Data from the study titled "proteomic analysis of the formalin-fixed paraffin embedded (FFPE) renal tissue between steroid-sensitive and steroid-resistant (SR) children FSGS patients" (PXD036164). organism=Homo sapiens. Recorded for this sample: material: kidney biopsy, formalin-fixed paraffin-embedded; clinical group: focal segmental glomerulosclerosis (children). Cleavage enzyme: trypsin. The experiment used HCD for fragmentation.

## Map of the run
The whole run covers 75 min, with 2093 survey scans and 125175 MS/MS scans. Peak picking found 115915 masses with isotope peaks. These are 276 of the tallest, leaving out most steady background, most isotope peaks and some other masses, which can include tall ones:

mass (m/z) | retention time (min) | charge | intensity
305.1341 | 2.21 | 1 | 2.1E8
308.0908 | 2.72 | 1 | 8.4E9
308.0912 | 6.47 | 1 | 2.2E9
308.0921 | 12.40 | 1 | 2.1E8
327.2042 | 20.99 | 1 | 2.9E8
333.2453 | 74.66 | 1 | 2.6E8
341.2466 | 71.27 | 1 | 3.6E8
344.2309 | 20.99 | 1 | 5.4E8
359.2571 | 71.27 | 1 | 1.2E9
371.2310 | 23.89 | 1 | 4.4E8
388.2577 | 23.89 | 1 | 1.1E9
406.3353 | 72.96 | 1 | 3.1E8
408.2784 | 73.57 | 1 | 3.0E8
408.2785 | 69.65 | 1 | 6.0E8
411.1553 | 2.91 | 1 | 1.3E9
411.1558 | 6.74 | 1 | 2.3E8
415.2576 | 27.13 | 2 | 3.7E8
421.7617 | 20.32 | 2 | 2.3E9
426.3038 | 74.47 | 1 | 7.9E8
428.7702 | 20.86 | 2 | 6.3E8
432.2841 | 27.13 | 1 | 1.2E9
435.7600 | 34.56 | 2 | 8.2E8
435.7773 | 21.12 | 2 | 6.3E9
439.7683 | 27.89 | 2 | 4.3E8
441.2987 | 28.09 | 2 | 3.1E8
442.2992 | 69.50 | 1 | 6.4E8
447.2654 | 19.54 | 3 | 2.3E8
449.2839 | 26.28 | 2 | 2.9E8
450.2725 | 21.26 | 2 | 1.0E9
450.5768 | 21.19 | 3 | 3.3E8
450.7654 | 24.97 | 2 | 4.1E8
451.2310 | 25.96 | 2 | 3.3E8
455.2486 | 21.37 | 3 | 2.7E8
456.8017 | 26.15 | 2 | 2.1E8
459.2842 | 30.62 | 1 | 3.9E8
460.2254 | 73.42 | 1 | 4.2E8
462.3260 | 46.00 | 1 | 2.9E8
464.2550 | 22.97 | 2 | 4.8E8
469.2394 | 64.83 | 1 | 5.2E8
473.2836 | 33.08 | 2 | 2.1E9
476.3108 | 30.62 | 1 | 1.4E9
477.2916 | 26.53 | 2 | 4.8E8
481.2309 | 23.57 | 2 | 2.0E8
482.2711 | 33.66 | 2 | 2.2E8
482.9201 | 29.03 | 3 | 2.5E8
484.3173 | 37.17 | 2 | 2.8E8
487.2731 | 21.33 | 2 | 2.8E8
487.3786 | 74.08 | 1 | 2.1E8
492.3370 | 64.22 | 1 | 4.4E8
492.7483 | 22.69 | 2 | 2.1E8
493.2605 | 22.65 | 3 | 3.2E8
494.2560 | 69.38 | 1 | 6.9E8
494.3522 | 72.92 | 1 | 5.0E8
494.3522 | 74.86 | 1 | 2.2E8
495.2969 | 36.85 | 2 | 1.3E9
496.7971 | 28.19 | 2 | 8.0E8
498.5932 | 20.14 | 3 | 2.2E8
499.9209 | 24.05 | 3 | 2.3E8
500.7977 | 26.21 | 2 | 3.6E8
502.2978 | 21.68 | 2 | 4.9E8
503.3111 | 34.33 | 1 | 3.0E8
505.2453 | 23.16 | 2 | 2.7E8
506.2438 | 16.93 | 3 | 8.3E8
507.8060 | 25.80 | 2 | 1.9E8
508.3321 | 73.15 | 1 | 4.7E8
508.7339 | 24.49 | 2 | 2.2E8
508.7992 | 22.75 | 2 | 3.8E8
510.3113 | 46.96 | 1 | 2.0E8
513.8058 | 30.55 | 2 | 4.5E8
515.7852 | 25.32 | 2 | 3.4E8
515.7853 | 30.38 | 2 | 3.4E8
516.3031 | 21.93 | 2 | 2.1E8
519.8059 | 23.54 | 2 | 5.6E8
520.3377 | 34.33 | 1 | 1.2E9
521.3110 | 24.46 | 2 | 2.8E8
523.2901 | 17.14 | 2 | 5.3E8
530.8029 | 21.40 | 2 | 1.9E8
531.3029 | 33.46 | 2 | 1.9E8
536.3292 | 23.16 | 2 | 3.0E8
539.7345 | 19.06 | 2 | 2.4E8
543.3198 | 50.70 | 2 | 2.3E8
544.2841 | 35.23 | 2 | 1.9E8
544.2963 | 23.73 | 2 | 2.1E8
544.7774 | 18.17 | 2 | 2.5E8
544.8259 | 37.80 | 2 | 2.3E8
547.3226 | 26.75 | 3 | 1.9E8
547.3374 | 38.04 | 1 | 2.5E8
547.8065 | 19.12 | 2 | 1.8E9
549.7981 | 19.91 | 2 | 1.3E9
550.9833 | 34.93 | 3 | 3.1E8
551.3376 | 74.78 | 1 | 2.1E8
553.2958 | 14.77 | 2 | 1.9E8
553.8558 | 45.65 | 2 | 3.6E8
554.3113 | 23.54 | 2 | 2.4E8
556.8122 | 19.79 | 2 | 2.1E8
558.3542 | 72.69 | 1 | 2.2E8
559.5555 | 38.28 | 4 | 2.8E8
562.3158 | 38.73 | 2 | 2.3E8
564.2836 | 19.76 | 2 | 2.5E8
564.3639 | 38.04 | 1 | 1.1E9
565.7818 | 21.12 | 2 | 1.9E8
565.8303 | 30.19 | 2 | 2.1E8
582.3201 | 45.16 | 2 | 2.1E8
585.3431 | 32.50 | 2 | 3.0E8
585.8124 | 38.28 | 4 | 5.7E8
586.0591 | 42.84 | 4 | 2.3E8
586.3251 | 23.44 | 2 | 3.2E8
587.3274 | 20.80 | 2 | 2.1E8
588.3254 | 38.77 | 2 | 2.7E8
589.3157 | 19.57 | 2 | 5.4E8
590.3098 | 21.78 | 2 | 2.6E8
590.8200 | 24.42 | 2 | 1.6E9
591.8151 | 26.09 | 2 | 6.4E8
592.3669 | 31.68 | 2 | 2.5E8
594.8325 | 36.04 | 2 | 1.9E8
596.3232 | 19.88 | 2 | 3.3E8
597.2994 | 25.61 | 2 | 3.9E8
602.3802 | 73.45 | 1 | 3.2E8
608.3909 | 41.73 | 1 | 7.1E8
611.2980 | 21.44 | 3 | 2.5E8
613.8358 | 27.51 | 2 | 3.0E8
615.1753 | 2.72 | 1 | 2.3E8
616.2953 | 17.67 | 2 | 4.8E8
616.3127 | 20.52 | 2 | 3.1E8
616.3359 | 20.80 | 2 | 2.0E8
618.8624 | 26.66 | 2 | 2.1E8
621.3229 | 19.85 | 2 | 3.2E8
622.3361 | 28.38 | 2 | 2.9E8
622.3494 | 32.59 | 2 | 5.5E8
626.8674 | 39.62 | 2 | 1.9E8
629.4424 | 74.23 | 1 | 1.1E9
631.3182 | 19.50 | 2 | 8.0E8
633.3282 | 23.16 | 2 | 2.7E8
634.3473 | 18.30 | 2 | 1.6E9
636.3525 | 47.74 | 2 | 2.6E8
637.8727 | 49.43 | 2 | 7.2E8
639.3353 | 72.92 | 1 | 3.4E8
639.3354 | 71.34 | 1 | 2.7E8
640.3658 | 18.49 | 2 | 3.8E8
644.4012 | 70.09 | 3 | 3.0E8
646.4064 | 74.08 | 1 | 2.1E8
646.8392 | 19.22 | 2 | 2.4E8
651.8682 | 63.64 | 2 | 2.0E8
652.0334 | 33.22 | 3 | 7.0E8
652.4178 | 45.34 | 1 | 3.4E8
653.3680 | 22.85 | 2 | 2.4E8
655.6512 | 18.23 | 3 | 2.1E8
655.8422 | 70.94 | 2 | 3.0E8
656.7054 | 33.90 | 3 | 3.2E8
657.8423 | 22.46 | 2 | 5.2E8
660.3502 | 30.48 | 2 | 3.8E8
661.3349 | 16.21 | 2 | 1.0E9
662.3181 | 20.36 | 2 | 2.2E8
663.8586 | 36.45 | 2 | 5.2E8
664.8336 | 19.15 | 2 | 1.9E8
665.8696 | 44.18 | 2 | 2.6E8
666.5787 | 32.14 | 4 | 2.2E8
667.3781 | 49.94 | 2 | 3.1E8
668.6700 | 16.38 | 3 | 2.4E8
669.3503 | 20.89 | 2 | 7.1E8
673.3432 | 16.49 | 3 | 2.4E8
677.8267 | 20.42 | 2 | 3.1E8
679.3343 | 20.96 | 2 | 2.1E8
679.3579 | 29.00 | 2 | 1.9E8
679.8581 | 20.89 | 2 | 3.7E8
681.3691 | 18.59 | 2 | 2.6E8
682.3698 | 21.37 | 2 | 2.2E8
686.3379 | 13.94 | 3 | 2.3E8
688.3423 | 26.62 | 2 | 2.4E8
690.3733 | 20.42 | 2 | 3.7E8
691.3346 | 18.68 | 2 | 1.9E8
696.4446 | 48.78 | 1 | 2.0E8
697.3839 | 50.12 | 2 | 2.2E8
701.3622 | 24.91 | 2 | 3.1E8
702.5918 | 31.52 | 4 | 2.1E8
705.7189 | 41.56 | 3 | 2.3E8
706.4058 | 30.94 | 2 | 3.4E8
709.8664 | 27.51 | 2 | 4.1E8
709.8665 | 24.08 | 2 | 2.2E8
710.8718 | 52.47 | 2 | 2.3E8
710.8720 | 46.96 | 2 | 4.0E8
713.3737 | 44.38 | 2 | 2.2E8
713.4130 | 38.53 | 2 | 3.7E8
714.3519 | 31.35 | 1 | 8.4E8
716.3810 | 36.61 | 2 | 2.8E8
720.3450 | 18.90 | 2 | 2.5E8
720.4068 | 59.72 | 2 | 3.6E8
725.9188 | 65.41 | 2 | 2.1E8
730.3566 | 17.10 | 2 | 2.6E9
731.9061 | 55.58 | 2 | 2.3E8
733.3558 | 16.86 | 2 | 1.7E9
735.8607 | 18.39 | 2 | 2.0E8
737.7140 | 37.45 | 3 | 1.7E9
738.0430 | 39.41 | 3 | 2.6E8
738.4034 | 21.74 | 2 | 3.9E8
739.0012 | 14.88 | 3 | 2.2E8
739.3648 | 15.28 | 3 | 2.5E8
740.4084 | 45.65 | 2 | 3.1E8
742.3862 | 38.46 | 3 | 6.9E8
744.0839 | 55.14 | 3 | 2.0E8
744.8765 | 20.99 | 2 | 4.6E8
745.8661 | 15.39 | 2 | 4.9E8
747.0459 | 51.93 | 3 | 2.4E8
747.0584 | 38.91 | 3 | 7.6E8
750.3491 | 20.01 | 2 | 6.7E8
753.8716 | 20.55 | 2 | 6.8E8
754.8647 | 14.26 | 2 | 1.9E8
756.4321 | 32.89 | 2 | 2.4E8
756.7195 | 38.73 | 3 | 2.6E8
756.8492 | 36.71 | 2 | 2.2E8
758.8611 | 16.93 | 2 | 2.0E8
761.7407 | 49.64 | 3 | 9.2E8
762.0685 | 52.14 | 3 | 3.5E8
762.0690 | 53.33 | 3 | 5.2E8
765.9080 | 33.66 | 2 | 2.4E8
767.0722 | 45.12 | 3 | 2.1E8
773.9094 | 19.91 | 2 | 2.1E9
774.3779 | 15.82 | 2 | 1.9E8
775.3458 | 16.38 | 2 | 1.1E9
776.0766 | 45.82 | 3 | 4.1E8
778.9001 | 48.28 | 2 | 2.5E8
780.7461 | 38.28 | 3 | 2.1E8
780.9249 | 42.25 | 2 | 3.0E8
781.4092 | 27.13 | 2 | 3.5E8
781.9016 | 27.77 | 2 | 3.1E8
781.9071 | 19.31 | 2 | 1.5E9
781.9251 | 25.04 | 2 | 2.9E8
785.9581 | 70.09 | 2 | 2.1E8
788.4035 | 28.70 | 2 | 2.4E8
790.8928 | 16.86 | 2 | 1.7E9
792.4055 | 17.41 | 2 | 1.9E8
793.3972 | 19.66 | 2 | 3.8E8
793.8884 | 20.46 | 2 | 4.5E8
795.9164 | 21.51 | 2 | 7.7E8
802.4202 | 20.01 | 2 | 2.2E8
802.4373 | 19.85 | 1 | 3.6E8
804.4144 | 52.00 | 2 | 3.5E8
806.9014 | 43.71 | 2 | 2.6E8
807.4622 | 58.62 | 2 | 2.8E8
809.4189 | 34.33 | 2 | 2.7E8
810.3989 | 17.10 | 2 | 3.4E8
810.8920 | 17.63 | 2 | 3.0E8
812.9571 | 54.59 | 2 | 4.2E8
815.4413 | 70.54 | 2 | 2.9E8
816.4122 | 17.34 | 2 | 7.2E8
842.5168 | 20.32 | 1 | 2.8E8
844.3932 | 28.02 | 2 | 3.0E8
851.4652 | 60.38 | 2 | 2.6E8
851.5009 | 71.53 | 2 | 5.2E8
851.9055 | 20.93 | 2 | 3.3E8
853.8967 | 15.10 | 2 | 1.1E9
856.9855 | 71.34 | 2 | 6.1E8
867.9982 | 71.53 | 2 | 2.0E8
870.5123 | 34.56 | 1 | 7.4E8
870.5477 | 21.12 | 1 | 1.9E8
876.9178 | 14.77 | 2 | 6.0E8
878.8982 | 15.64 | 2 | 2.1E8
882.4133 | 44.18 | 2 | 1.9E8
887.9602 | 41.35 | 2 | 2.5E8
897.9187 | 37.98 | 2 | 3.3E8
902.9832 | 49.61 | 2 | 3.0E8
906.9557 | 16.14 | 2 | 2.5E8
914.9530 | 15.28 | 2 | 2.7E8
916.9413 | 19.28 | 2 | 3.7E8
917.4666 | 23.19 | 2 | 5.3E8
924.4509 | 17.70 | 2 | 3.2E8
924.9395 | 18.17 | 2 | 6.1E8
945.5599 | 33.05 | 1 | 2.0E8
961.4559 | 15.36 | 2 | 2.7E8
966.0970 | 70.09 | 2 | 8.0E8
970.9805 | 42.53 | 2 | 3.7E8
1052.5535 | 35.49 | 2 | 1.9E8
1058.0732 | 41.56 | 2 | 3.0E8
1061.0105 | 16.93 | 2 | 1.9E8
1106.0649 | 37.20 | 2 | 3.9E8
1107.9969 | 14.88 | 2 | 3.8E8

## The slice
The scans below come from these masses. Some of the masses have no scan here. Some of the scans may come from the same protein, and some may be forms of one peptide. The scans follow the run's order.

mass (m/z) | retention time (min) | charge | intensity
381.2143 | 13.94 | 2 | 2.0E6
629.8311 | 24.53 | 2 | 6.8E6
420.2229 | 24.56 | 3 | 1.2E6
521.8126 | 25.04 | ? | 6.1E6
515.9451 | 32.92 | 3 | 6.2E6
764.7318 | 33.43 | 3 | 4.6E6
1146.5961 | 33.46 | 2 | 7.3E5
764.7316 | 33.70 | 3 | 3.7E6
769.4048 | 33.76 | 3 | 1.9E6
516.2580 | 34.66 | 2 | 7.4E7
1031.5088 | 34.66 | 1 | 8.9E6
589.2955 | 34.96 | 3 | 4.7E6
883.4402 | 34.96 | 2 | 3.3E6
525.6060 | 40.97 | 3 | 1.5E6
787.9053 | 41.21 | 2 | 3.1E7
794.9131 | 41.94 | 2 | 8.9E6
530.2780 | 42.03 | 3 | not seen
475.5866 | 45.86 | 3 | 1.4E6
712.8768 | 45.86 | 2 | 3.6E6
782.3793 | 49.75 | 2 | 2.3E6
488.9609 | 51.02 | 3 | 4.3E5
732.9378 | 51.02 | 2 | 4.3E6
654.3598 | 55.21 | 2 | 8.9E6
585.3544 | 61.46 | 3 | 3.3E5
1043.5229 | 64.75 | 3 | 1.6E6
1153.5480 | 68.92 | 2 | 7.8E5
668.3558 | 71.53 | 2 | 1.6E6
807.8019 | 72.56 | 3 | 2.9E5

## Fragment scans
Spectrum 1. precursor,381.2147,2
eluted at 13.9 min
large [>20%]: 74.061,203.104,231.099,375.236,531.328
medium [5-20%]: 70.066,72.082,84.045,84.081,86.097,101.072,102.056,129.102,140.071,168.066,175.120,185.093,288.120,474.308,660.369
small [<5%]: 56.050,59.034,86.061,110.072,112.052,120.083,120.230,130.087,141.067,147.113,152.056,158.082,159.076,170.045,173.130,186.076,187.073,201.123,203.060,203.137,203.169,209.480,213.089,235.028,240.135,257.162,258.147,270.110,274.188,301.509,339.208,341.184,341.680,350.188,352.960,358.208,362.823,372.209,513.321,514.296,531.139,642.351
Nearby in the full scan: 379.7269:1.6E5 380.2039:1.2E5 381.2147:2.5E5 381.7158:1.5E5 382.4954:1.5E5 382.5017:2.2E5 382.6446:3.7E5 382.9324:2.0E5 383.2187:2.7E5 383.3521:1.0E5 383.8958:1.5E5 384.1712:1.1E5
Best match: TEGVTVR, firm, 99%
Source protein: Glycine amidinotransferase, mitochondrial (GATM, P50440)
Ion assignments: {"y1 +R": 175.120, "y2 +V": 274.188, "y3 +T": 375.236, "y4 +V": 474.308, "y5 +G": 531.328, "y6 +E": 660.369, "b2 +TE": 231.099, "b3 +G": 288.120, "y2-NH3": 257.162, "y3-NH3": 358.208, "y5-H2O": 513.321, "y5-NH3": 514.296, "b2-H2O": 213.089, "b3-H2O": 270.110, "a1": 74.061, "a2": 203.104, "prec-H2O++": 372.209, "internal EG-CO": 159.076, "internal VT-CO": 173.130, "internal EG": 187.073, "internal VT": 201.123, "internal GVT-H2O": 240.135, "internal GVT": 258.147, "immonium V": 72.082, "immonium E-H2O": 84.045, "immonium E": 102.056}

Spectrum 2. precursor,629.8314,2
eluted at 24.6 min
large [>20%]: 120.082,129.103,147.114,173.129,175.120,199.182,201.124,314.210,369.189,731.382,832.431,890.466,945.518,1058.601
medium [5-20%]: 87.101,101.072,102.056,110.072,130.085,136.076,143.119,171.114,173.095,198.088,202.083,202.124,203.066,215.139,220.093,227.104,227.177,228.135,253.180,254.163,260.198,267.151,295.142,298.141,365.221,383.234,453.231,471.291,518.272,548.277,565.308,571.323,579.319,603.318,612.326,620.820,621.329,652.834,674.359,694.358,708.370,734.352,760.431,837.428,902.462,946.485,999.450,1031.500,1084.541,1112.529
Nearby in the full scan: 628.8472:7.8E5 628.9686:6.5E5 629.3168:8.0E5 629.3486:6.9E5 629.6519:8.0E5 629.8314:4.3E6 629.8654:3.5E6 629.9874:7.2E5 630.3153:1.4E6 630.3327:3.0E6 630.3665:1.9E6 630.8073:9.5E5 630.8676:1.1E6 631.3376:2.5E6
Best match: RPDPIDW[Dioxidation]SLK, good, 85%
Source protein: Glycine amidinotransferase, mitochondrial (GATM, P50440)
Ion assignments: {"y1 +K": 147.114, "y2 +L": 260.198, "y4 +W[Dioxidation]S": 565.308, "y7 +PID": 890.466, "b2 +RP": 254.163, "b3 +D": 369.189, "b5 +PI": 579.319, "b6 +D": 694.358, "b8 +W[Dioxidation]S": 999.450, "b9 +L": 1112.529, "y1-H2O": 129.103, "y1-NH3": 130.085, "y4-NH3": 548.277, "y9-H2O": 1084.541, "prec-H2O++": 620.820}

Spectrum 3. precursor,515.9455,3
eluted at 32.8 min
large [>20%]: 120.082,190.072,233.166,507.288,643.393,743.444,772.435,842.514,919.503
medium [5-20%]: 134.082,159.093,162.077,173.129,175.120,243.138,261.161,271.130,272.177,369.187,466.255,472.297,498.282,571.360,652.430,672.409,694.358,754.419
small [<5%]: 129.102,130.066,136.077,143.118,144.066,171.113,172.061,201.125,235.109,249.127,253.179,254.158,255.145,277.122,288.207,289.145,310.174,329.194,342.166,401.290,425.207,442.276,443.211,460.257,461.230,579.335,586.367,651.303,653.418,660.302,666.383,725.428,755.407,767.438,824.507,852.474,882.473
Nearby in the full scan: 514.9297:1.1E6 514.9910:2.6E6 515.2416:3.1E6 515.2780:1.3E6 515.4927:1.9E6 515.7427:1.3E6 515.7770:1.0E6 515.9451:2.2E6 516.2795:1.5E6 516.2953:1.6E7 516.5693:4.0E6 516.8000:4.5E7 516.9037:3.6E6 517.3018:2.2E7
Best match: RPDPIDWSLK[Formyl]YK, speculative, 35% or RPDPIDWSLKYK[Formyl], speculative, 5%
Source protein: Glycine amidinotransferase, mitochondrial (GATM, P50440), if the peptide is right
Ion assignments under the best match: {"y2 +YK": 310.174, "y5 +SLK[Formyl]": 666.383, "y6 +W": 852.474, "b2 +RP": 254.158, "b3 +D": 369.187, "b5 +PI": 579.335, "b6 +D": 694.358, "y1-H2O": 129.102, "immonium Y": 136.077, "immonium W": 159.093}

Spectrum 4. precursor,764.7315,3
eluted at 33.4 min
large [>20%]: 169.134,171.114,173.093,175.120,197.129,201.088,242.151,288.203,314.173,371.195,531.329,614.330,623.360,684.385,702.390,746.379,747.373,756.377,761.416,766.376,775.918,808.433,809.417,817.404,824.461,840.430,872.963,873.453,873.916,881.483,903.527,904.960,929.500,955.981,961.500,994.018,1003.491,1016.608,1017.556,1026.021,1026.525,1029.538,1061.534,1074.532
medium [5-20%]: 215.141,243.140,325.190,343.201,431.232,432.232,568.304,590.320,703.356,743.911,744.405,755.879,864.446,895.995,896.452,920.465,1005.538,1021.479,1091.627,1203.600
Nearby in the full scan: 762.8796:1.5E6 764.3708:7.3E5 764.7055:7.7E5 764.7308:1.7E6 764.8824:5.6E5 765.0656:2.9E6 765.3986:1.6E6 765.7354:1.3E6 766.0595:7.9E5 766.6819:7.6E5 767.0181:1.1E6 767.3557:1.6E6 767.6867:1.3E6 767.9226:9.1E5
Best match: AVAEIEEM[Oxidation]C[Carbamidomethyl]NILK[Methyl]TEGVTVR, good, 90%
Source protein: Glycine amidinotransferase, mitochondrial (GATM, P50440)
Ion assignments: {"y1 +R": 175.120, "y5": 531.329, "y7 +TE": 761.416, "y8 +K[Methyl]": 903.527, "y9 +L": 1016.608, "y12++ +C[Carbamidomethyl]NI": 702.390, "y13++ +M[Oxidation]": 775.918, "y14++ +E": 840.430, "y15++ +E": 904.960, "y16++ +I": 961.500, "y17++ +E": 1026.021, "y18++ +A": 1061.534, "b2 +AV": 171.114, "b3 +A": 242.151, "b4 +E": 371.195, "b13++": 766.376, "y7-NH3": 744.405, "y13-CH4SO++": 743.911, "y14-CH4SO++": 808.433, "y15-NH3++": 896.452, "y16-CH4SO++": 929.500, "y17-CH4SO++": 994.018, "y18-CH4SO++": 1029.538, "a4": 343.201, "internal AEI": 314.173, "y17++ iso1": 1026.525}

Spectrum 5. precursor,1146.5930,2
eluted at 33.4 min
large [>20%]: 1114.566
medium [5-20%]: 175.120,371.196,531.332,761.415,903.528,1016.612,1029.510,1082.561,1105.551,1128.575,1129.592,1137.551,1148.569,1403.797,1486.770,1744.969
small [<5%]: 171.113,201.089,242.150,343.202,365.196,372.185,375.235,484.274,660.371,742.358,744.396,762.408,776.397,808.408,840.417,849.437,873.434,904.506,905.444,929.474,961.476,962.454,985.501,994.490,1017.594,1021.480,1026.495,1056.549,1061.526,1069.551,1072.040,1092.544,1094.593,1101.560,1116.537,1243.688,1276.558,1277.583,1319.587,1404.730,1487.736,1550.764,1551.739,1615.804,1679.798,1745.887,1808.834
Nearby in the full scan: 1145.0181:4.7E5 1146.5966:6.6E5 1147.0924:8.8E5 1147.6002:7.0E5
The same neutral mass as scan 4, in a different charge state and at about the same time. Recurring here: scan 4's b4, y1, y5, y7, y8, y9, y14++ and y18++.
Best match: AVAEIEEM[Oxidation]C[Carbamidomethyl]NILK[Methyl]TEGVTVR, good, 90%
Source protein: Glycine amidinotransferase, mitochondrial (GATM, P50440)
Ion assignments: {"y1 +R": 175.120, "y3 +TV": 375.235, "y5 +GV": 531.332, "y6 +E": 660.371, "y7 +T": 761.415, "y8 +K[Methyl]": 903.528, "y9 +L": 1016.612, "y14++": 840.417, "y16++ +IE": 961.476, "y18++ +AE": 1061.526, "b2 +AV": 171.113, "b3 +A": 242.150, "b4 +E": 371.196, "b5 +I": 484.274, "b7 +EE": 742.358, "b11": 1276.558, "y7-NH3": 744.396}

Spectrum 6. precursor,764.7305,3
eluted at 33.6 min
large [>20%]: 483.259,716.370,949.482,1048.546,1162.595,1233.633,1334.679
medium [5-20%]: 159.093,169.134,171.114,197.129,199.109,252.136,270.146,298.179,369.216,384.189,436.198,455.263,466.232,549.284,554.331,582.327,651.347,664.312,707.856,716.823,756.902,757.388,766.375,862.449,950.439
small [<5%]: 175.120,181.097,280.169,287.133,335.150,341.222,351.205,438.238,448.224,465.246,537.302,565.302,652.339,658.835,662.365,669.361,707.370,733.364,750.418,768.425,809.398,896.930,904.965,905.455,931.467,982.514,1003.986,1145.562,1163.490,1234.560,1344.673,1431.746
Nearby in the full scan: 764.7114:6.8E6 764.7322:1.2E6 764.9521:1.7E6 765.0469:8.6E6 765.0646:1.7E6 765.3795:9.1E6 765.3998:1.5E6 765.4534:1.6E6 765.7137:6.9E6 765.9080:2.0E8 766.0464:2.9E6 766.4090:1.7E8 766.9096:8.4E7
Best match: PVTFVSRC[Carbamidomethyl]TRPIC[Carbamidomethyl]EPC[Carbamidomethyl]RR at M+1, speculative, 30%
Ion assignments: {"y1 +R": 175.120, "y10": 1344.673, "b2 +PV": 197.129, "b3 +T": 298.179, "b11++": 651.347, "b3-H2O": 280.169, "a2": 169.134}

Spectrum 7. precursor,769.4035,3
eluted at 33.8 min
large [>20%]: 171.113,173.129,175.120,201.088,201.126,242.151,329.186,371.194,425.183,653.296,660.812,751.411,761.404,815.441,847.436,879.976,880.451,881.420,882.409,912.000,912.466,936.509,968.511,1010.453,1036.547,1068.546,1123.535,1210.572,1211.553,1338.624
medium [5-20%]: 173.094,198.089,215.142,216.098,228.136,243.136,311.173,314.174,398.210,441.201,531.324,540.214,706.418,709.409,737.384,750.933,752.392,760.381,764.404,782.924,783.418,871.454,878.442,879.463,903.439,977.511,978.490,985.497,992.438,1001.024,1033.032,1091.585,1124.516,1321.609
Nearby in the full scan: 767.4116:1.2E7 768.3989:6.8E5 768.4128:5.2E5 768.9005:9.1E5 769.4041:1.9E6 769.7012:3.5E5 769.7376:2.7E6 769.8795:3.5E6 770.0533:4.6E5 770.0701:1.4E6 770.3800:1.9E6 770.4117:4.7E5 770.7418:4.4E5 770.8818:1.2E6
Best match: AVAEIEEM[Oxidation]C[Carbamidomethyl]NILK[Dimethyl]TEGVTVR, speculative, 35%
Source protein: Glycine amidinotransferase, mitochondrial (GATM, P50440), if the peptide is right
Ion assignments: {"y1 +R": 175.120, "y5": 531.324, "y7 +TE": 761.404, "y12++": 709.409, "y13++ +M[Oxidation]": 782.924, "y14++ +E": 847.436, "y16++ +IE": 968.511, "y17++ +E": 1033.032, "y18++ +A": 1068.546, "b2 +AV": 171.113, "b3 +A": 242.151, "b4 +E": 371.194, "y14-CH4SO++": 815.441, "y15-NH3++": 903.439, "y16-CH4SO++": 936.509, "y17-CH4SO++": 1001.024, "y18-CH4SO++": 1036.547, "y13++ iso1": 783.418}

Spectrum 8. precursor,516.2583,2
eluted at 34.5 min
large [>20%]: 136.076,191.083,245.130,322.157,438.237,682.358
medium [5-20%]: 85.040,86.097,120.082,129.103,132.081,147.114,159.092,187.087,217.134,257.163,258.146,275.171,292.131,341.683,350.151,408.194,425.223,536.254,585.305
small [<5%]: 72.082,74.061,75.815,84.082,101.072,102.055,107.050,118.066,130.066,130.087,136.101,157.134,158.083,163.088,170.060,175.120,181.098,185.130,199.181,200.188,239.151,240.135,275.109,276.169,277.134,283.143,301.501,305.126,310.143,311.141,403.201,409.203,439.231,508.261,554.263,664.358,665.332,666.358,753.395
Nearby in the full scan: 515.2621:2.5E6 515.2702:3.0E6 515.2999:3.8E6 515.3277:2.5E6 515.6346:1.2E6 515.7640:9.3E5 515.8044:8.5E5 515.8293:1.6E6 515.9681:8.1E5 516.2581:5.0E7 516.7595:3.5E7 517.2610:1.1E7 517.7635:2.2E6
Best match: YWPFYQK, firm, 99%
Source protein: Glycine amidinotransferase, mitochondrial (GATM, P50440)
Ion assignments: {"y1 +K": 147.114, "y2 +Q": 275.171, "y3 +Y": 438.237, "y4 +F": 585.305, "y5 +P": 682.358, "y5++": 341.683, "b2 +YW": 350.151, "y1-H2O": 129.103, "y1-NH3": 130.087, "y2-H2O": 257.163, "y2-NH3": 258.146, "y5-NH3": 665.332, "a2": 322.157, "internal PF-CO": 217.134, "internal PF": 245.130, "internal FY-CO": 283.143, "internal YQ": 292.131, "internal FY": 311.141, "internal PFY": 408.194, "internal PFYQ": 536.254, "immonium K-NH3": 84.082, "immonium Q": 101.072, "immonium F": 120.082, "immonium Y": 136.076, "immonium W": 159.092}

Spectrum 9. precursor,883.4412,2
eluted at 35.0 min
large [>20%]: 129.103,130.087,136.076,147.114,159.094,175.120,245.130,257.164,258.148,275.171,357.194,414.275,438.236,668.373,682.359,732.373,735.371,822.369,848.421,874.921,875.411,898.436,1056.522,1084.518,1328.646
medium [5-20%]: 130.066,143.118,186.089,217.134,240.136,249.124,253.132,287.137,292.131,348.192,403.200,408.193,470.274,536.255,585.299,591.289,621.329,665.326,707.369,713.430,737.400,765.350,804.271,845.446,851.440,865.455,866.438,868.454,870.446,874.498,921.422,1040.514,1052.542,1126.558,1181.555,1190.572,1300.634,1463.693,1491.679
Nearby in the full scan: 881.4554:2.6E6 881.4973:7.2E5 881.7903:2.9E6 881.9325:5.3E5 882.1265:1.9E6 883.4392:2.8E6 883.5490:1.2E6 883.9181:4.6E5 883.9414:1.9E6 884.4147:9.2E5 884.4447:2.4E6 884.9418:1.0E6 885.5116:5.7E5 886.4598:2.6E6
Relative to scan 8, the neutral mass is about 734.37 Da heavier. Recurring here: that scan's y1, y2, y3, y4 and y5. Shifted by that mass: scan 8's b2 to 1084.518 (b8 here).
Best match: ANTYEK[Dimethyl]YWPFYQK, good, 85%
Source protein: Glycine amidinotransferase, mitochondrial (GATM, P50440)
Ion assignments: {"y1 +K": 147.114, "y2 +Q": 275.171, "y3 +Y": 438.236, "y4 +F": 585.299, "y5 +P": 682.359, "b2 +AN": 186.089, "b3 +T": 287.137, "b6 +YEK[Dimethyl]": 735.371, "b7 +Y": 898.436, "b8 +W": 1084.518, "b9 +P": 1181.555, "b9++": 591.289, "b10 +F": 1328.646, "y1-H2O": 129.103, "y1-NH3": 130.087, "y2-H2O": 257.164, "y2-NH3": 258.148, "y5-NH3": 665.326, "a7": 870.446, "a8": 1056.522, "a10": 1300.634, "prec-NH3++": 874.921, "internal PF-CO": 217.134, "internal PF": 245.130, "internal YQ": 292.131, "internal PFY": 408.193, "internal PFYQ": 536.255, "immonium Y": 136.076, "immonium W": 159.094}

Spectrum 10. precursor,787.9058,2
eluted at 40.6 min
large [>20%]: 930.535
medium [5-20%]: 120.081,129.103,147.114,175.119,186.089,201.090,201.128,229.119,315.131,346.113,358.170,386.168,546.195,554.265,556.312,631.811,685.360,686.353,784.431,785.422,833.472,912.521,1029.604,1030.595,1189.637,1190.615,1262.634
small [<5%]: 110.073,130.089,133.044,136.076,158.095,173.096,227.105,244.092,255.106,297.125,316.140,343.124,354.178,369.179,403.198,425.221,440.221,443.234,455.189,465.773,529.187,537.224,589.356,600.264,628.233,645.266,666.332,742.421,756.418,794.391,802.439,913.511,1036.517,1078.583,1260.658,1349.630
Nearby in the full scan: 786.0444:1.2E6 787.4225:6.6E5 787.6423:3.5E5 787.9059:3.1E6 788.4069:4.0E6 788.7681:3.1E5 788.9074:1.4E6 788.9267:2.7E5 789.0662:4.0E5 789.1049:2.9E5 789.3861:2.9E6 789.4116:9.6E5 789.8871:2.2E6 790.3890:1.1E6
Best match: AENAC[Carbamidomethyl]VPPFTIEVK, firm, 99%
Source protein: Glycine amidinotransferase, mitochondrial (GATM, P50440)
Ion assignments: {"y1 +K": 147.114, "y5": 589.356, "y7 +PF": 833.472, "y8 +P": 930.535, "y8++": 465.773, "y9 +V": 1029.604, "y10 +C[Carbamidomethyl]": 1189.637, "y11 +A": 1260.658, "b2 +AE": 201.090, "b3 +N": 315.131, "b4 +A": 386.168, "b5 +C[Carbamidomethyl]": 546.195, "b6 +V": 645.266, "y1-H2O": 129.103, "y1-NH3": 130.089, "y8-H2O": 912.521, "y8-NH3": 913.511, "b3-H2O": 297.125, "b6-NH3": 628.233, "internal NA": 186.089, "internal EV": 229.119, "internal EN": 244.092, "internal PPFT": 443.234, "internal PPFTI": 556.312, "internal PPFTIE": 685.360, "immonium F": 120.081, "immonium C(cam)": 133.044}

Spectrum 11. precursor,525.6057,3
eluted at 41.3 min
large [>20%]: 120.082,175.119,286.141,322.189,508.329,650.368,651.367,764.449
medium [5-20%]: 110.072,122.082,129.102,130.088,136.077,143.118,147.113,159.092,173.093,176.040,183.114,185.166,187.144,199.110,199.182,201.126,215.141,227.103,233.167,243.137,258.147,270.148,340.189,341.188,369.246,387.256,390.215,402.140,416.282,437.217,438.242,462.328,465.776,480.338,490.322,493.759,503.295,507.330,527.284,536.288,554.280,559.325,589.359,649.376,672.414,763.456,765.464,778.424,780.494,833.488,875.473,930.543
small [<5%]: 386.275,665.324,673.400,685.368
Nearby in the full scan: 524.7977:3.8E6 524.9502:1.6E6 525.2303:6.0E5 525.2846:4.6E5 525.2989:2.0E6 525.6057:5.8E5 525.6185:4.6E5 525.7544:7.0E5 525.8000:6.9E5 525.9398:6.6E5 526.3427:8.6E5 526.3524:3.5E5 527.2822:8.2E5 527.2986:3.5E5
Same neutral mass as scan 10, in a different charge state. The peaks in common include that scan's y1, y5, y7, y8 and y8++.
Best match: AENAC[Carbamidomethyl]VPPFTIEVK, good, 90%
Source protein: Glycine amidinotransferase, mitochondrial (GATM, P50440)
Ion assignments: {"y1 +K": 147.113, "y5": 589.359, "y7 +PF": 833.488, "y8 +P": 930.543, "y8++": 465.776, "y1-H2O": 129.102, "y1-NH3": 130.088, "a2": 173.093, "immonium F": 120.082}

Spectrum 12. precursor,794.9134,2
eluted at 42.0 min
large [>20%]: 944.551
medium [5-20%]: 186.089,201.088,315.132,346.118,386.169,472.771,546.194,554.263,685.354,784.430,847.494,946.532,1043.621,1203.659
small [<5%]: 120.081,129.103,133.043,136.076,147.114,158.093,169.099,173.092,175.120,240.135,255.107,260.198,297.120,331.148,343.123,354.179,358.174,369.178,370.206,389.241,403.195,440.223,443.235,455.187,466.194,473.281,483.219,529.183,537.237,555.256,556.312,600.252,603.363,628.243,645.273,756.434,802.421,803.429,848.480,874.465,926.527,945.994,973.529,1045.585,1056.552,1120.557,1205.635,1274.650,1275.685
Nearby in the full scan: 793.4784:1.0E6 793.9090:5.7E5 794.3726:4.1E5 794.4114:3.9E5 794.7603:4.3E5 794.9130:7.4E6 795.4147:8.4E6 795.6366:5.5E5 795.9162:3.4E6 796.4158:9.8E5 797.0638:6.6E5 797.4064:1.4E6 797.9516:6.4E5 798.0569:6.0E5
Compared with scan 10, this peptide measures about 14.02 Da heavier. Recurring here: that scan's b2, b3, b4, b5, b6 and y1. Shifted by that mass, divided by the ion's charge: scan 10's y7 to 847.494, y8 to 944.551, y8++ to 472.771, y9 to 1043.621, y10 to 1203.659.
Best match: AENAC[Carbamidomethyl]VPPFTIE[Methyl]VK, tentative, 60%
Source protein: Glycine amidinotransferase, mitochondrial (GATM, P50440), if the peptide is right
Ion assignments: {"y1 +K": 147.114, "y3 +E[Methyl]V": 389.241, "y7": 847.494, "y8 +P": 944.551, "y8++": 472.771, "y9 +V": 1043.621, "y10 +C[Carbamidomethyl]": 1203.659, "b2 +AE": 201.088, "b3 +N": 315.132, "b4 +A": 386.169, "b5 +C[Carbamidomethyl]": 546.194, "b6 +V": 645.273, "y1-H2O": 129.103, "y8-H2O": 926.527, "b3-H2O": 297.120, "b6-NH3": 628.243, "a2": 173.092, "a4": 358.174, "internal NA-CO": 158.093, "internal NA": 186.089, "internal NAC[Carbamidomethyl]": 346.118, "internal PPFTI": 556.312, "immonium F": 120.081, "immonium C(cam)": 133.043}

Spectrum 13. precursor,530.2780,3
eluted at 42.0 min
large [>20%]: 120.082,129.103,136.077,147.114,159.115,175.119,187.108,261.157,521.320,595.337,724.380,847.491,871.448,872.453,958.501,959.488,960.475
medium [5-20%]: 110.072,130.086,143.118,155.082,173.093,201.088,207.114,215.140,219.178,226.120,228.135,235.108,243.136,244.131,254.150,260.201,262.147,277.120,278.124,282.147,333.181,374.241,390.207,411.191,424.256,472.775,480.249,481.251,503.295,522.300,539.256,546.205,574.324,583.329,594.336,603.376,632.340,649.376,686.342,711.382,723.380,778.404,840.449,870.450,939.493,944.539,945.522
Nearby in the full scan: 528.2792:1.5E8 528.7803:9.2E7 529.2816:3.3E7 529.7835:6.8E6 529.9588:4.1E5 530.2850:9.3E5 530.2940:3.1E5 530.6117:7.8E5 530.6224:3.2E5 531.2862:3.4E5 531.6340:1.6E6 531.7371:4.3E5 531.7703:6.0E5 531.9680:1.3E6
Best match: AENAC[Carbamidomethyl]VPPFTIE[Methyl]VK, speculative, 30%
Source protein: Glycine amidinotransferase, mitochondrial (GATM, P50440), if the peptide is right
Ion assignments: {"y1 +K": 147.114, "y5": 603.376, "y7 +PF": 847.491, "y7++": 424.256, "y8 +P": 944.539, "y8++": 472.775, "b2 +AE": 201.088, "b5 +NAC[Carbamidomethyl]": 546.205, "y1-H2O": 129.103, "y1-NH3": 130.086, "y12-NH3++": 686.342, "a2": 173.093, "immonium F": 120.082}

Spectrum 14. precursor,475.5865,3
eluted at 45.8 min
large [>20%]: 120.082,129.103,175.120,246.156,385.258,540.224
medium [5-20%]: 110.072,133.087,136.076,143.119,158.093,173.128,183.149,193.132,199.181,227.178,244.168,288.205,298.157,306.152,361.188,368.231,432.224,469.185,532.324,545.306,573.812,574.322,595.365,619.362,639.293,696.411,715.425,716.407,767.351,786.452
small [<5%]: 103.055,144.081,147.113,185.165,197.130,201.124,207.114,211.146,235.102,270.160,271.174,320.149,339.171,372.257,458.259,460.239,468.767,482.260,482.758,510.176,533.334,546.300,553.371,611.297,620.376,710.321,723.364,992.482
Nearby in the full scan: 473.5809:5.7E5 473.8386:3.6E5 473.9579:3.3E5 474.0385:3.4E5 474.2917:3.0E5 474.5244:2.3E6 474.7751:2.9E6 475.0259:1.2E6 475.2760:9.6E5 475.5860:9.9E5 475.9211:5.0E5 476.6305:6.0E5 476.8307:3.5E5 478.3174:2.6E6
Best match: [Formyl]-HVGM[Oxidation]AVAGLLADAR, good, 85%
Source protein: Proteasome subunit alpha type-3 (PSMA3, P25788)
Ion assignments: {"y1 +R": 175.120, "y2 +A": 246.156, "y3 +D": 361.188, "y4 +A": 432.224, "y5 +L": 545.306, "y8 +AGL": 786.452, "b4": 469.185, "b5 +A": 540.224, "b6 +V": 639.293, "b6++": 320.149, "b7 +A": 710.321, "b8 +G": 767.351, "y1-NH3": 158.093, "a6": 611.297, "immonium H": 110.072}

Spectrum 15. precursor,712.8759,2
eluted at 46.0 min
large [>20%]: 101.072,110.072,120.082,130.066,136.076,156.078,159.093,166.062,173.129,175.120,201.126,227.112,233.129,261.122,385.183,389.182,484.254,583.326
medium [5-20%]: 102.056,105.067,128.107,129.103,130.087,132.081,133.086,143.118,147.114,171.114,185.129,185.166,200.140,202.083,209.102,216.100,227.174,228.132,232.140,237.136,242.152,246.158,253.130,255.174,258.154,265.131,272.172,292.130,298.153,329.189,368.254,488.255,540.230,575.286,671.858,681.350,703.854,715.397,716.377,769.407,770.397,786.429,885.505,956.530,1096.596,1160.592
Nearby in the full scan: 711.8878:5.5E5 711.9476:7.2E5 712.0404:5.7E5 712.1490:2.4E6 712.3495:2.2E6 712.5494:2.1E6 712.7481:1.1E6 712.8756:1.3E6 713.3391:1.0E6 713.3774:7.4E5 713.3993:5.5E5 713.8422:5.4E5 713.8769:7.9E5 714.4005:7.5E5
Best match: not identified

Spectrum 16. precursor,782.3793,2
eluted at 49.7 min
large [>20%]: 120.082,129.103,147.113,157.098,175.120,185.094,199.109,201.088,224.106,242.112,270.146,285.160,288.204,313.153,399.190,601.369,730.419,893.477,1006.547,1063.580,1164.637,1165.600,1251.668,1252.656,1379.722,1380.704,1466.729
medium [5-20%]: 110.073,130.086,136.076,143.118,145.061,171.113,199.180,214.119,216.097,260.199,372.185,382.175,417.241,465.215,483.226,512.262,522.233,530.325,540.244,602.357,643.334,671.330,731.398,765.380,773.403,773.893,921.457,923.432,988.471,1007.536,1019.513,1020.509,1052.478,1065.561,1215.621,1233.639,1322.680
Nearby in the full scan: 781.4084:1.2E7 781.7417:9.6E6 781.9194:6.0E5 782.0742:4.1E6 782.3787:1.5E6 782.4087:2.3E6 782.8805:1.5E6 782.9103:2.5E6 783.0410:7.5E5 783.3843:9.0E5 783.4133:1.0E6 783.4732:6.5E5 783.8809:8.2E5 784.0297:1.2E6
Best match: [Formyl]-AVAEIEEM[Oxidation]C[Carbamidomethyl]NILK, speculative, 35%
Source protein: Glycine amidinotransferase, mitochondrial (GATM, P50440), if the peptide is right
Ion assignments: {"y1 +K": 147.113, "y2 +L": 260.199, "y7": 923.432, "y8 +E": 1052.478, "b2 +[Formyl]-AV": 199.109, "b3 +A": 270.146, "b4 +E": 399.190, "y1-H2O": 129.103, "y1-NH3": 130.086, "a2": 171.113}

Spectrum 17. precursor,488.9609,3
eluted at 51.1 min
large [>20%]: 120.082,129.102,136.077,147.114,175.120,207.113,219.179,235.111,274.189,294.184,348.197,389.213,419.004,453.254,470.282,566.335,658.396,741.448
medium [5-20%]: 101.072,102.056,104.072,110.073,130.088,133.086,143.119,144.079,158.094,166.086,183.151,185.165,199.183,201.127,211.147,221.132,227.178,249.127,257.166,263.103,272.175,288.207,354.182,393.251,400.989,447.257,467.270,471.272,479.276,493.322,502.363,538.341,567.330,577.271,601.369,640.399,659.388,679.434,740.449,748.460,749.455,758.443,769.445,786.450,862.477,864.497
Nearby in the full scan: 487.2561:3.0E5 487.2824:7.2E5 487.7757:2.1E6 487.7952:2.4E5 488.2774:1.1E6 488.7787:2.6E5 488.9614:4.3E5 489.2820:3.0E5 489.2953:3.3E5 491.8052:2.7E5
Best match: VPQQILQGLVDVR, firm, 99%
Source protein: Monoacylglycerol lipase ABHD6 (ABHD6, Q9BV23)
Ion assignments: {"y1 +R": 175.120, "y2 +V": 274.189, "y3 +D": 389.213, "y5 +LV": 601.369, "y6 +G": 658.396, "y7 +Q": 786.450, "b4": 453.254, "b5 +I": 566.335, "b8 +LQG": 864.497, "y1-NH3": 158.094, "y2-NH3": 257.166, "y4-H2O": 470.282, "a5": 538.341, "internal PQQ": 354.182, "immonium Q": 101.072}

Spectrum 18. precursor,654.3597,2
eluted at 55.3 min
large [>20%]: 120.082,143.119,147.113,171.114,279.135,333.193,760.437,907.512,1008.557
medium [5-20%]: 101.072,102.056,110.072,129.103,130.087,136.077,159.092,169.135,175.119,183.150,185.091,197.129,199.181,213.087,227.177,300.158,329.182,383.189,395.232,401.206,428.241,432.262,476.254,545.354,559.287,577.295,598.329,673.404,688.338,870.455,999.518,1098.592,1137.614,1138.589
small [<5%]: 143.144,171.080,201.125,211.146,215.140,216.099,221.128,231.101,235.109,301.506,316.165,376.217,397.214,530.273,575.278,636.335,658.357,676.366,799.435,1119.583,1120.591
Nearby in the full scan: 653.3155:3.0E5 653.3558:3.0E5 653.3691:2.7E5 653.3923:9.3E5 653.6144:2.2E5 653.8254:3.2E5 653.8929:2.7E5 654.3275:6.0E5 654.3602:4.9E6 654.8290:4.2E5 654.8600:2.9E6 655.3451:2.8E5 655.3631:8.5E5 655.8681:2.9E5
Best match: GLETFSQLVWK, firm, 99%
Source protein: Beta-hexosaminidase subunit alpha (HEXA, P06865)
Ion assignments: {"y1 +K": 147.113, "y2 +W": 333.193, "y3 +V": 432.262, "y4 +L": 545.354, "y5 +Q": 673.404, "y6 +S": 760.437, "y7 +F": 907.512, "y8 +T": 1008.557, "y9 +E": 1137.614, "b2 +GL": 171.114, "b3 +E": 300.158, "b4 +T": 401.206, "y1-H2O": 129.103, "y1-NH3": 130.087, "y2-NH3": 316.165, "y9-H2O": 1119.583, "y9-NH3": 1120.591, "b4-H2O": 383.189, "b5-H2O": 530.273, "a2": 143.119, "internal SQ": 216.099, "internal FS": 235.109, "internal SQL": 329.182, "internal FSQL": 476.254, "immonium Q": 101.072, "immonium E": 102.056, "immonium F": 120.082, "immonium W": 159.092}

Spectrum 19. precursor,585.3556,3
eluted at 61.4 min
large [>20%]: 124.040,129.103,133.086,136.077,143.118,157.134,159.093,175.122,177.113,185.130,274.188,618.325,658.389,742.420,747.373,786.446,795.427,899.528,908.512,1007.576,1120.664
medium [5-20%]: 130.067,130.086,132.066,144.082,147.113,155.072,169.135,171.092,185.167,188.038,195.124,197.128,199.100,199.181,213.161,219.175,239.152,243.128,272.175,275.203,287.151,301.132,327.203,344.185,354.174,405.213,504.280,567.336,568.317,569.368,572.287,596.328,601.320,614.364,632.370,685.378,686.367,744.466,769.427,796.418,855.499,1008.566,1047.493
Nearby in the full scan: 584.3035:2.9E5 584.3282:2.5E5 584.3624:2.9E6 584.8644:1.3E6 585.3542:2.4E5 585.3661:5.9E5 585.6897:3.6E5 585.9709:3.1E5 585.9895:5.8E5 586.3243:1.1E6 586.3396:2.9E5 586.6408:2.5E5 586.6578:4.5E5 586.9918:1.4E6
Relative to scan 17, the neutral mass is about 289.18 Da heavier. Shared peaks include that scan's y1, y2, y6 and y7.
Best match: FK[Methyl]VPQQILQGLVDVR, good, 85%
Source protein: Monoacylglycerol lipase ABHD6 (ABHD6, Q9BV23)
Ion assignments: {"y1 +R": 175.122, "y2 +V": 274.188, "y6": 658.389, "y7 +Q": 786.446, "y8 +L": 899.528, "b5": 614.364, "b6 +Q": 742.420, "b7 +I": 855.499, "y7-NH3": 769.427, "b2-H2O": 272.175}

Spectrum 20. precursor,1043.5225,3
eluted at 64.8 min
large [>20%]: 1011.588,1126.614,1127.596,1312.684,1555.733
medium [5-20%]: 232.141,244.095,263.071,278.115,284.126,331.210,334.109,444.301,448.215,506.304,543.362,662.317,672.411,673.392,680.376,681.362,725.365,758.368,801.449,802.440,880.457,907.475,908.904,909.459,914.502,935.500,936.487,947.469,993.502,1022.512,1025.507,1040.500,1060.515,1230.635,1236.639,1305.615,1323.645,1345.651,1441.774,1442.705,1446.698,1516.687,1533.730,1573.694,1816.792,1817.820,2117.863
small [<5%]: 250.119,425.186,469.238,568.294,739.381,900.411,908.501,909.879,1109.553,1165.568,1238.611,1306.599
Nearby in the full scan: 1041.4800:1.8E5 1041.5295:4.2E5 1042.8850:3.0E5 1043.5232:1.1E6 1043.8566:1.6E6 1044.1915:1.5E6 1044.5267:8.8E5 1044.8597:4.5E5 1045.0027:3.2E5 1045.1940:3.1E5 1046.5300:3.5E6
Best match: ATEPLPK[Dimethyl]DC[Carbamidomethyl]PVSSYNEWDPLEEVIVGR, speculative, 35%
Source protein: Glycine amidinotransferase, mitochondrial (GATM, P50440), if the peptide is right
Ion assignments: {"y2 +GR": 232.141, "y3 +V": 331.210, "y4 +I": 444.301, "y5 +V": 543.362, "y6 +E": 672.411, "y7 +E": 801.449, "y9 +PL": 1011.588, "y9++": 506.304, "y10 +D": 1126.614, "y11 +W": 1312.684, "b9": 1040.500, "b11 +PV": 1236.639, "b12 +S": 1323.645, "b3-H2O": 284.126, "b9-H2O": 1022.512, "b14-H2O": 1555.733, "b16-NH3++": 900.411, "internal NE": 244.095, "internal YN-CO": 250.119, "internal YN": 278.115, "internal PK[Dimethyl]DC[Carbamidomethyl]PV": 725.365, "internal PLPK[Dimethyl]DC[Carbamidomethyl]": 739.381}

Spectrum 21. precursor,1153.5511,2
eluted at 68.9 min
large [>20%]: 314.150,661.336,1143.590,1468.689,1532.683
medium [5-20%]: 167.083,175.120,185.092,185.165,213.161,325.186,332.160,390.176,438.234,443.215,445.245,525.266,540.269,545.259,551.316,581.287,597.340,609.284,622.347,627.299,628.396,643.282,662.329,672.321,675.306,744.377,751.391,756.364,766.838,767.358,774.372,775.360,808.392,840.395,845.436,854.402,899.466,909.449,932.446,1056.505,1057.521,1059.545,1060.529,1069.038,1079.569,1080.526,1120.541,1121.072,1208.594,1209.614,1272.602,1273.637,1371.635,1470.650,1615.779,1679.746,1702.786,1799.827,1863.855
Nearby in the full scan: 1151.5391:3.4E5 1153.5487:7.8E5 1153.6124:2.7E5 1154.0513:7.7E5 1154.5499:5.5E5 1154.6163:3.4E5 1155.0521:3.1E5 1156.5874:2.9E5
Best match: LVDDPSFPYESFTFPELM[Oxidation]R, fair, 80% or LVDDPSFPYESFTFP[Oxidation]ELMR, speculative, 20%
Source protein: Beta-hexosaminidase subunit alpha (HEXA, P06865)
Ion assignments under the best match: {"y1 +R": 175.120, "y5": 661.336, "y6 +F": 808.392, "y7 +T": 909.449, "y8 +F": 1056.505, "y10 +ES": 1272.602, "y12 +PY": 1532.683, "y13 +F": 1679.746, "y13++": 840.395, "y15 +PS": 1863.855, "y15++": 932.446, "b2 +LV": 213.161, "b4 +DD": 443.215, "b5 +P": 540.269, "b6 +S": 627.299, "b7 +F": 774.372, "y5-CH4SO": 597.340, "y10-CH4SO": 1208.594, "y13-CH4SO": 1615.779, "b6-H2O": 609.284, "b7-H2O": 756.364, "a2": 185.165, "internal PSF-H2O": 314.150, "internal PSF": 332.160}

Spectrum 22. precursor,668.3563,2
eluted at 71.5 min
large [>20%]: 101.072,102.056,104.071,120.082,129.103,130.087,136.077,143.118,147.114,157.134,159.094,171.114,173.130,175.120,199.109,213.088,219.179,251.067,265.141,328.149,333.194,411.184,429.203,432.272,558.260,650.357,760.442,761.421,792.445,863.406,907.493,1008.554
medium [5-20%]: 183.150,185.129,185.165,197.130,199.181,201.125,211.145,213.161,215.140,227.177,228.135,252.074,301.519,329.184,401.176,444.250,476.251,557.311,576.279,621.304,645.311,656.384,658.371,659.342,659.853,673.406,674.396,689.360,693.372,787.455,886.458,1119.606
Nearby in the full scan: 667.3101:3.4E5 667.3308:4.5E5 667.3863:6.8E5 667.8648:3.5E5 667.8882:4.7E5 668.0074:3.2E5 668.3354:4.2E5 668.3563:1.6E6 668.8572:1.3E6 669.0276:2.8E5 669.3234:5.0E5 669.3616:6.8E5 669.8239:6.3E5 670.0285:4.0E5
Compared with scan 18, this peptide measures about 27.99 Da heavier. Recurring here: scan 18's y1, y2, y5, y6, y7 and y8. Moved by the same mass: that scan's b2 to 199.109, b3 to 328.149, b4 to 429.203.
Best match: [Formyl]-GLETFSQLVWK, good, 90%
Source protein: Beta-hexosaminidase subunit alpha (HEXA, P06865)
Ion assignments: {"y1 +K": 147.114, "y2 +W": 333.194, "y5 +QLV": 673.406, "y6 +S": 760.442, "y7 +F": 907.493, "y8 +T": 1008.554, "b2 +[Formyl]-GL": 199.109, "b3 +E": 328.149, "b4 +T": 429.203, "b5 +F": 576.279, "y1-H2O": 129.103, "y1-NH3": 130.087, "y5-NH3": 656.384, "y9-H2O": 1119.606, "b4-H2O": 411.184, "b5-H2O": 558.260, "a2": 171.114, "prec-H2O++": 659.342, "prec-NH3++": 659.853, "internal LV-CO": 185.165, "internal LV": 213.161, "internal SQL": 329.184, "internal FSQL": 476.251, "immonium Q": 101.072, "immonium E": 102.056, "immonium F": 120.082, "immonium W": 159.094}

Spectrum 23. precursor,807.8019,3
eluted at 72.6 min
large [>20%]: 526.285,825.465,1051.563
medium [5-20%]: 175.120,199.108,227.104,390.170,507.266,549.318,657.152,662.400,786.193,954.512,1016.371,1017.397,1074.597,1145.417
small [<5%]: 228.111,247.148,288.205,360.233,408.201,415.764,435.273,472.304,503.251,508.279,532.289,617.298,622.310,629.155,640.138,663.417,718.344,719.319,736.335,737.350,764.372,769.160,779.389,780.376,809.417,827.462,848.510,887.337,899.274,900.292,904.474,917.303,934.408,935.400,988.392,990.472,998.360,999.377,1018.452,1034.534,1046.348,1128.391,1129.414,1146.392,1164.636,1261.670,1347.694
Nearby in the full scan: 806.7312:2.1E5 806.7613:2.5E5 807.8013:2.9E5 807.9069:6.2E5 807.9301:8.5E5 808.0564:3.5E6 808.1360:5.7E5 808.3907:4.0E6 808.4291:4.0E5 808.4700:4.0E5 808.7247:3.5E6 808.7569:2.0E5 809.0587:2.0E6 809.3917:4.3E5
Best match: K[Formyl]LAPPLVTLLSGEPEVQYVALR, tentative, 40%
Source protein: AP-2 complex subunit beta (AP2B1, P63010), if the peptide is right
Ion assignments: {"y1 +R": 175.120, "y2 +L": 288.205, "y9": 1074.597, "y12 +SGE": 1347.694, "b8-H2O++": 415.764, "b9-H2O++": 472.304}

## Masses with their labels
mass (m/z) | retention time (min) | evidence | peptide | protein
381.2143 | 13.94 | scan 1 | TEGVTVR | GATM
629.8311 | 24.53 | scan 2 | RPDPIDW[Dioxidation]SLK | GATM
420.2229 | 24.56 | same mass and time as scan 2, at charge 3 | RPDPIDW[Dioxidation]SLK | GATM
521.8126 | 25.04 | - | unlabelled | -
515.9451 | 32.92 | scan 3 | RPDPIDWSLK[Formyl]YK (only a guess) | GATM, if the peptide is right
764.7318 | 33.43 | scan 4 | AVAEIEEM[Oxidation]C[Carbamidomethyl]NILK[Methyl]TEGVTVR | GATM
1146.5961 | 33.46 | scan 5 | AVAEIEEM[Oxidation]C[Carbamidomethyl]NILK[Methyl]TEGVTVR | GATM
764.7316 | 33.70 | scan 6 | PVTFVSRC[Carbamidomethyl]TRPIC[Carbamidomethyl]EPC[Carbamidomethyl]RR at M+1 (only a guess) | -
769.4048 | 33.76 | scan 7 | AVAEIEEM[Oxidation]C[Carbamidomethyl]NILK[Dimethyl]TEGVTVR (only a guess) | GATM, if the peptide is right
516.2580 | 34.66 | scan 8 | YWPFYQK | GATM
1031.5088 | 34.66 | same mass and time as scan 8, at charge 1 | YWPFYQK | GATM
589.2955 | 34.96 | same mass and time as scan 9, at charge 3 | ANTYEK[Dimethyl]YWPFYQK | GATM
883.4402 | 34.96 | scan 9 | ANTYEK[Dimethyl]YWPFYQK | GATM
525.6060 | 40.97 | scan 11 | AENAC[Carbamidomethyl]VPPFTIEVK | GATM
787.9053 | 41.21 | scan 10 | AENAC[Carbamidomethyl]VPPFTIEVK | GATM
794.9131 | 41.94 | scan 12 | AENAC[Carbamidomethyl]VPPFTIE[Methyl]VK (uncertain) | GATM, if the peptide is right
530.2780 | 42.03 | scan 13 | AENAC[Carbamidomethyl]VPPFTIE[Methyl]VK (only a guess) | GATM, if the peptide is right
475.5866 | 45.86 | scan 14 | [Formyl]-HVGM[Oxidation]AVAGLLADAR | PSMA3
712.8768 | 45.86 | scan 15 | unlabelled | -
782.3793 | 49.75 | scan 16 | [Formyl]-AVAEIEEM[Oxidation]C[Carbamidomethyl]NILK (only a guess) | GATM, if the peptide is right
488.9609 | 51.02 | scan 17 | VPQQILQGLVDVR | ABHD6
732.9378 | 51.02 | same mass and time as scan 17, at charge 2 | VPQQILQGLVDVR | ABHD6
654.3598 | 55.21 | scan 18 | GLETFSQLVWK | HEXA
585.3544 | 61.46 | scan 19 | FK[Methyl]VPQQILQGLVDVR | ABHD6
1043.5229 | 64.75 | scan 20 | ATEPLPK[Dimethyl]DC[Carbamidomethyl]PVSSYNEWDPLEEVIVGR (only a guess) | GATM, if the peptide is right
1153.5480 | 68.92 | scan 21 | LVDDPSFPYESFTFPELM[Oxidation]R (site uncertain) | HEXA
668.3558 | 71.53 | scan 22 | [Formyl]-GLETFSQLVWK | HEXA
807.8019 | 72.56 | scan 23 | K[Formyl]LAPPLVTLLSGEPEVQYVALR (only a guess) | AP2B1, if the peptide is right

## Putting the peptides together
- Scans 1, 2, 4, 5, 8, 9, 10 and 11: 6 peptides of Glycine amidinotransferase, mitochondrial (GATM, P50440). These scans cover residues 83-109 and 123-152 of its 423 residues. Scans 3, 7, 12, 13, 16 and 20 may belong here too.
- Scans 17 and 19: 2 peptides of Monoacylglycerol lipase ABHD6 (ABHD6, Q9BV23). These scans cover residues 222-236 of its 337 residues.
- Scans 18, 21 and 22: 2 peptides of Beta-hexosaminidase subunit alpha (HEXA, P06865). These scans cover residues 138-148 and 205-223 of its 529 residues.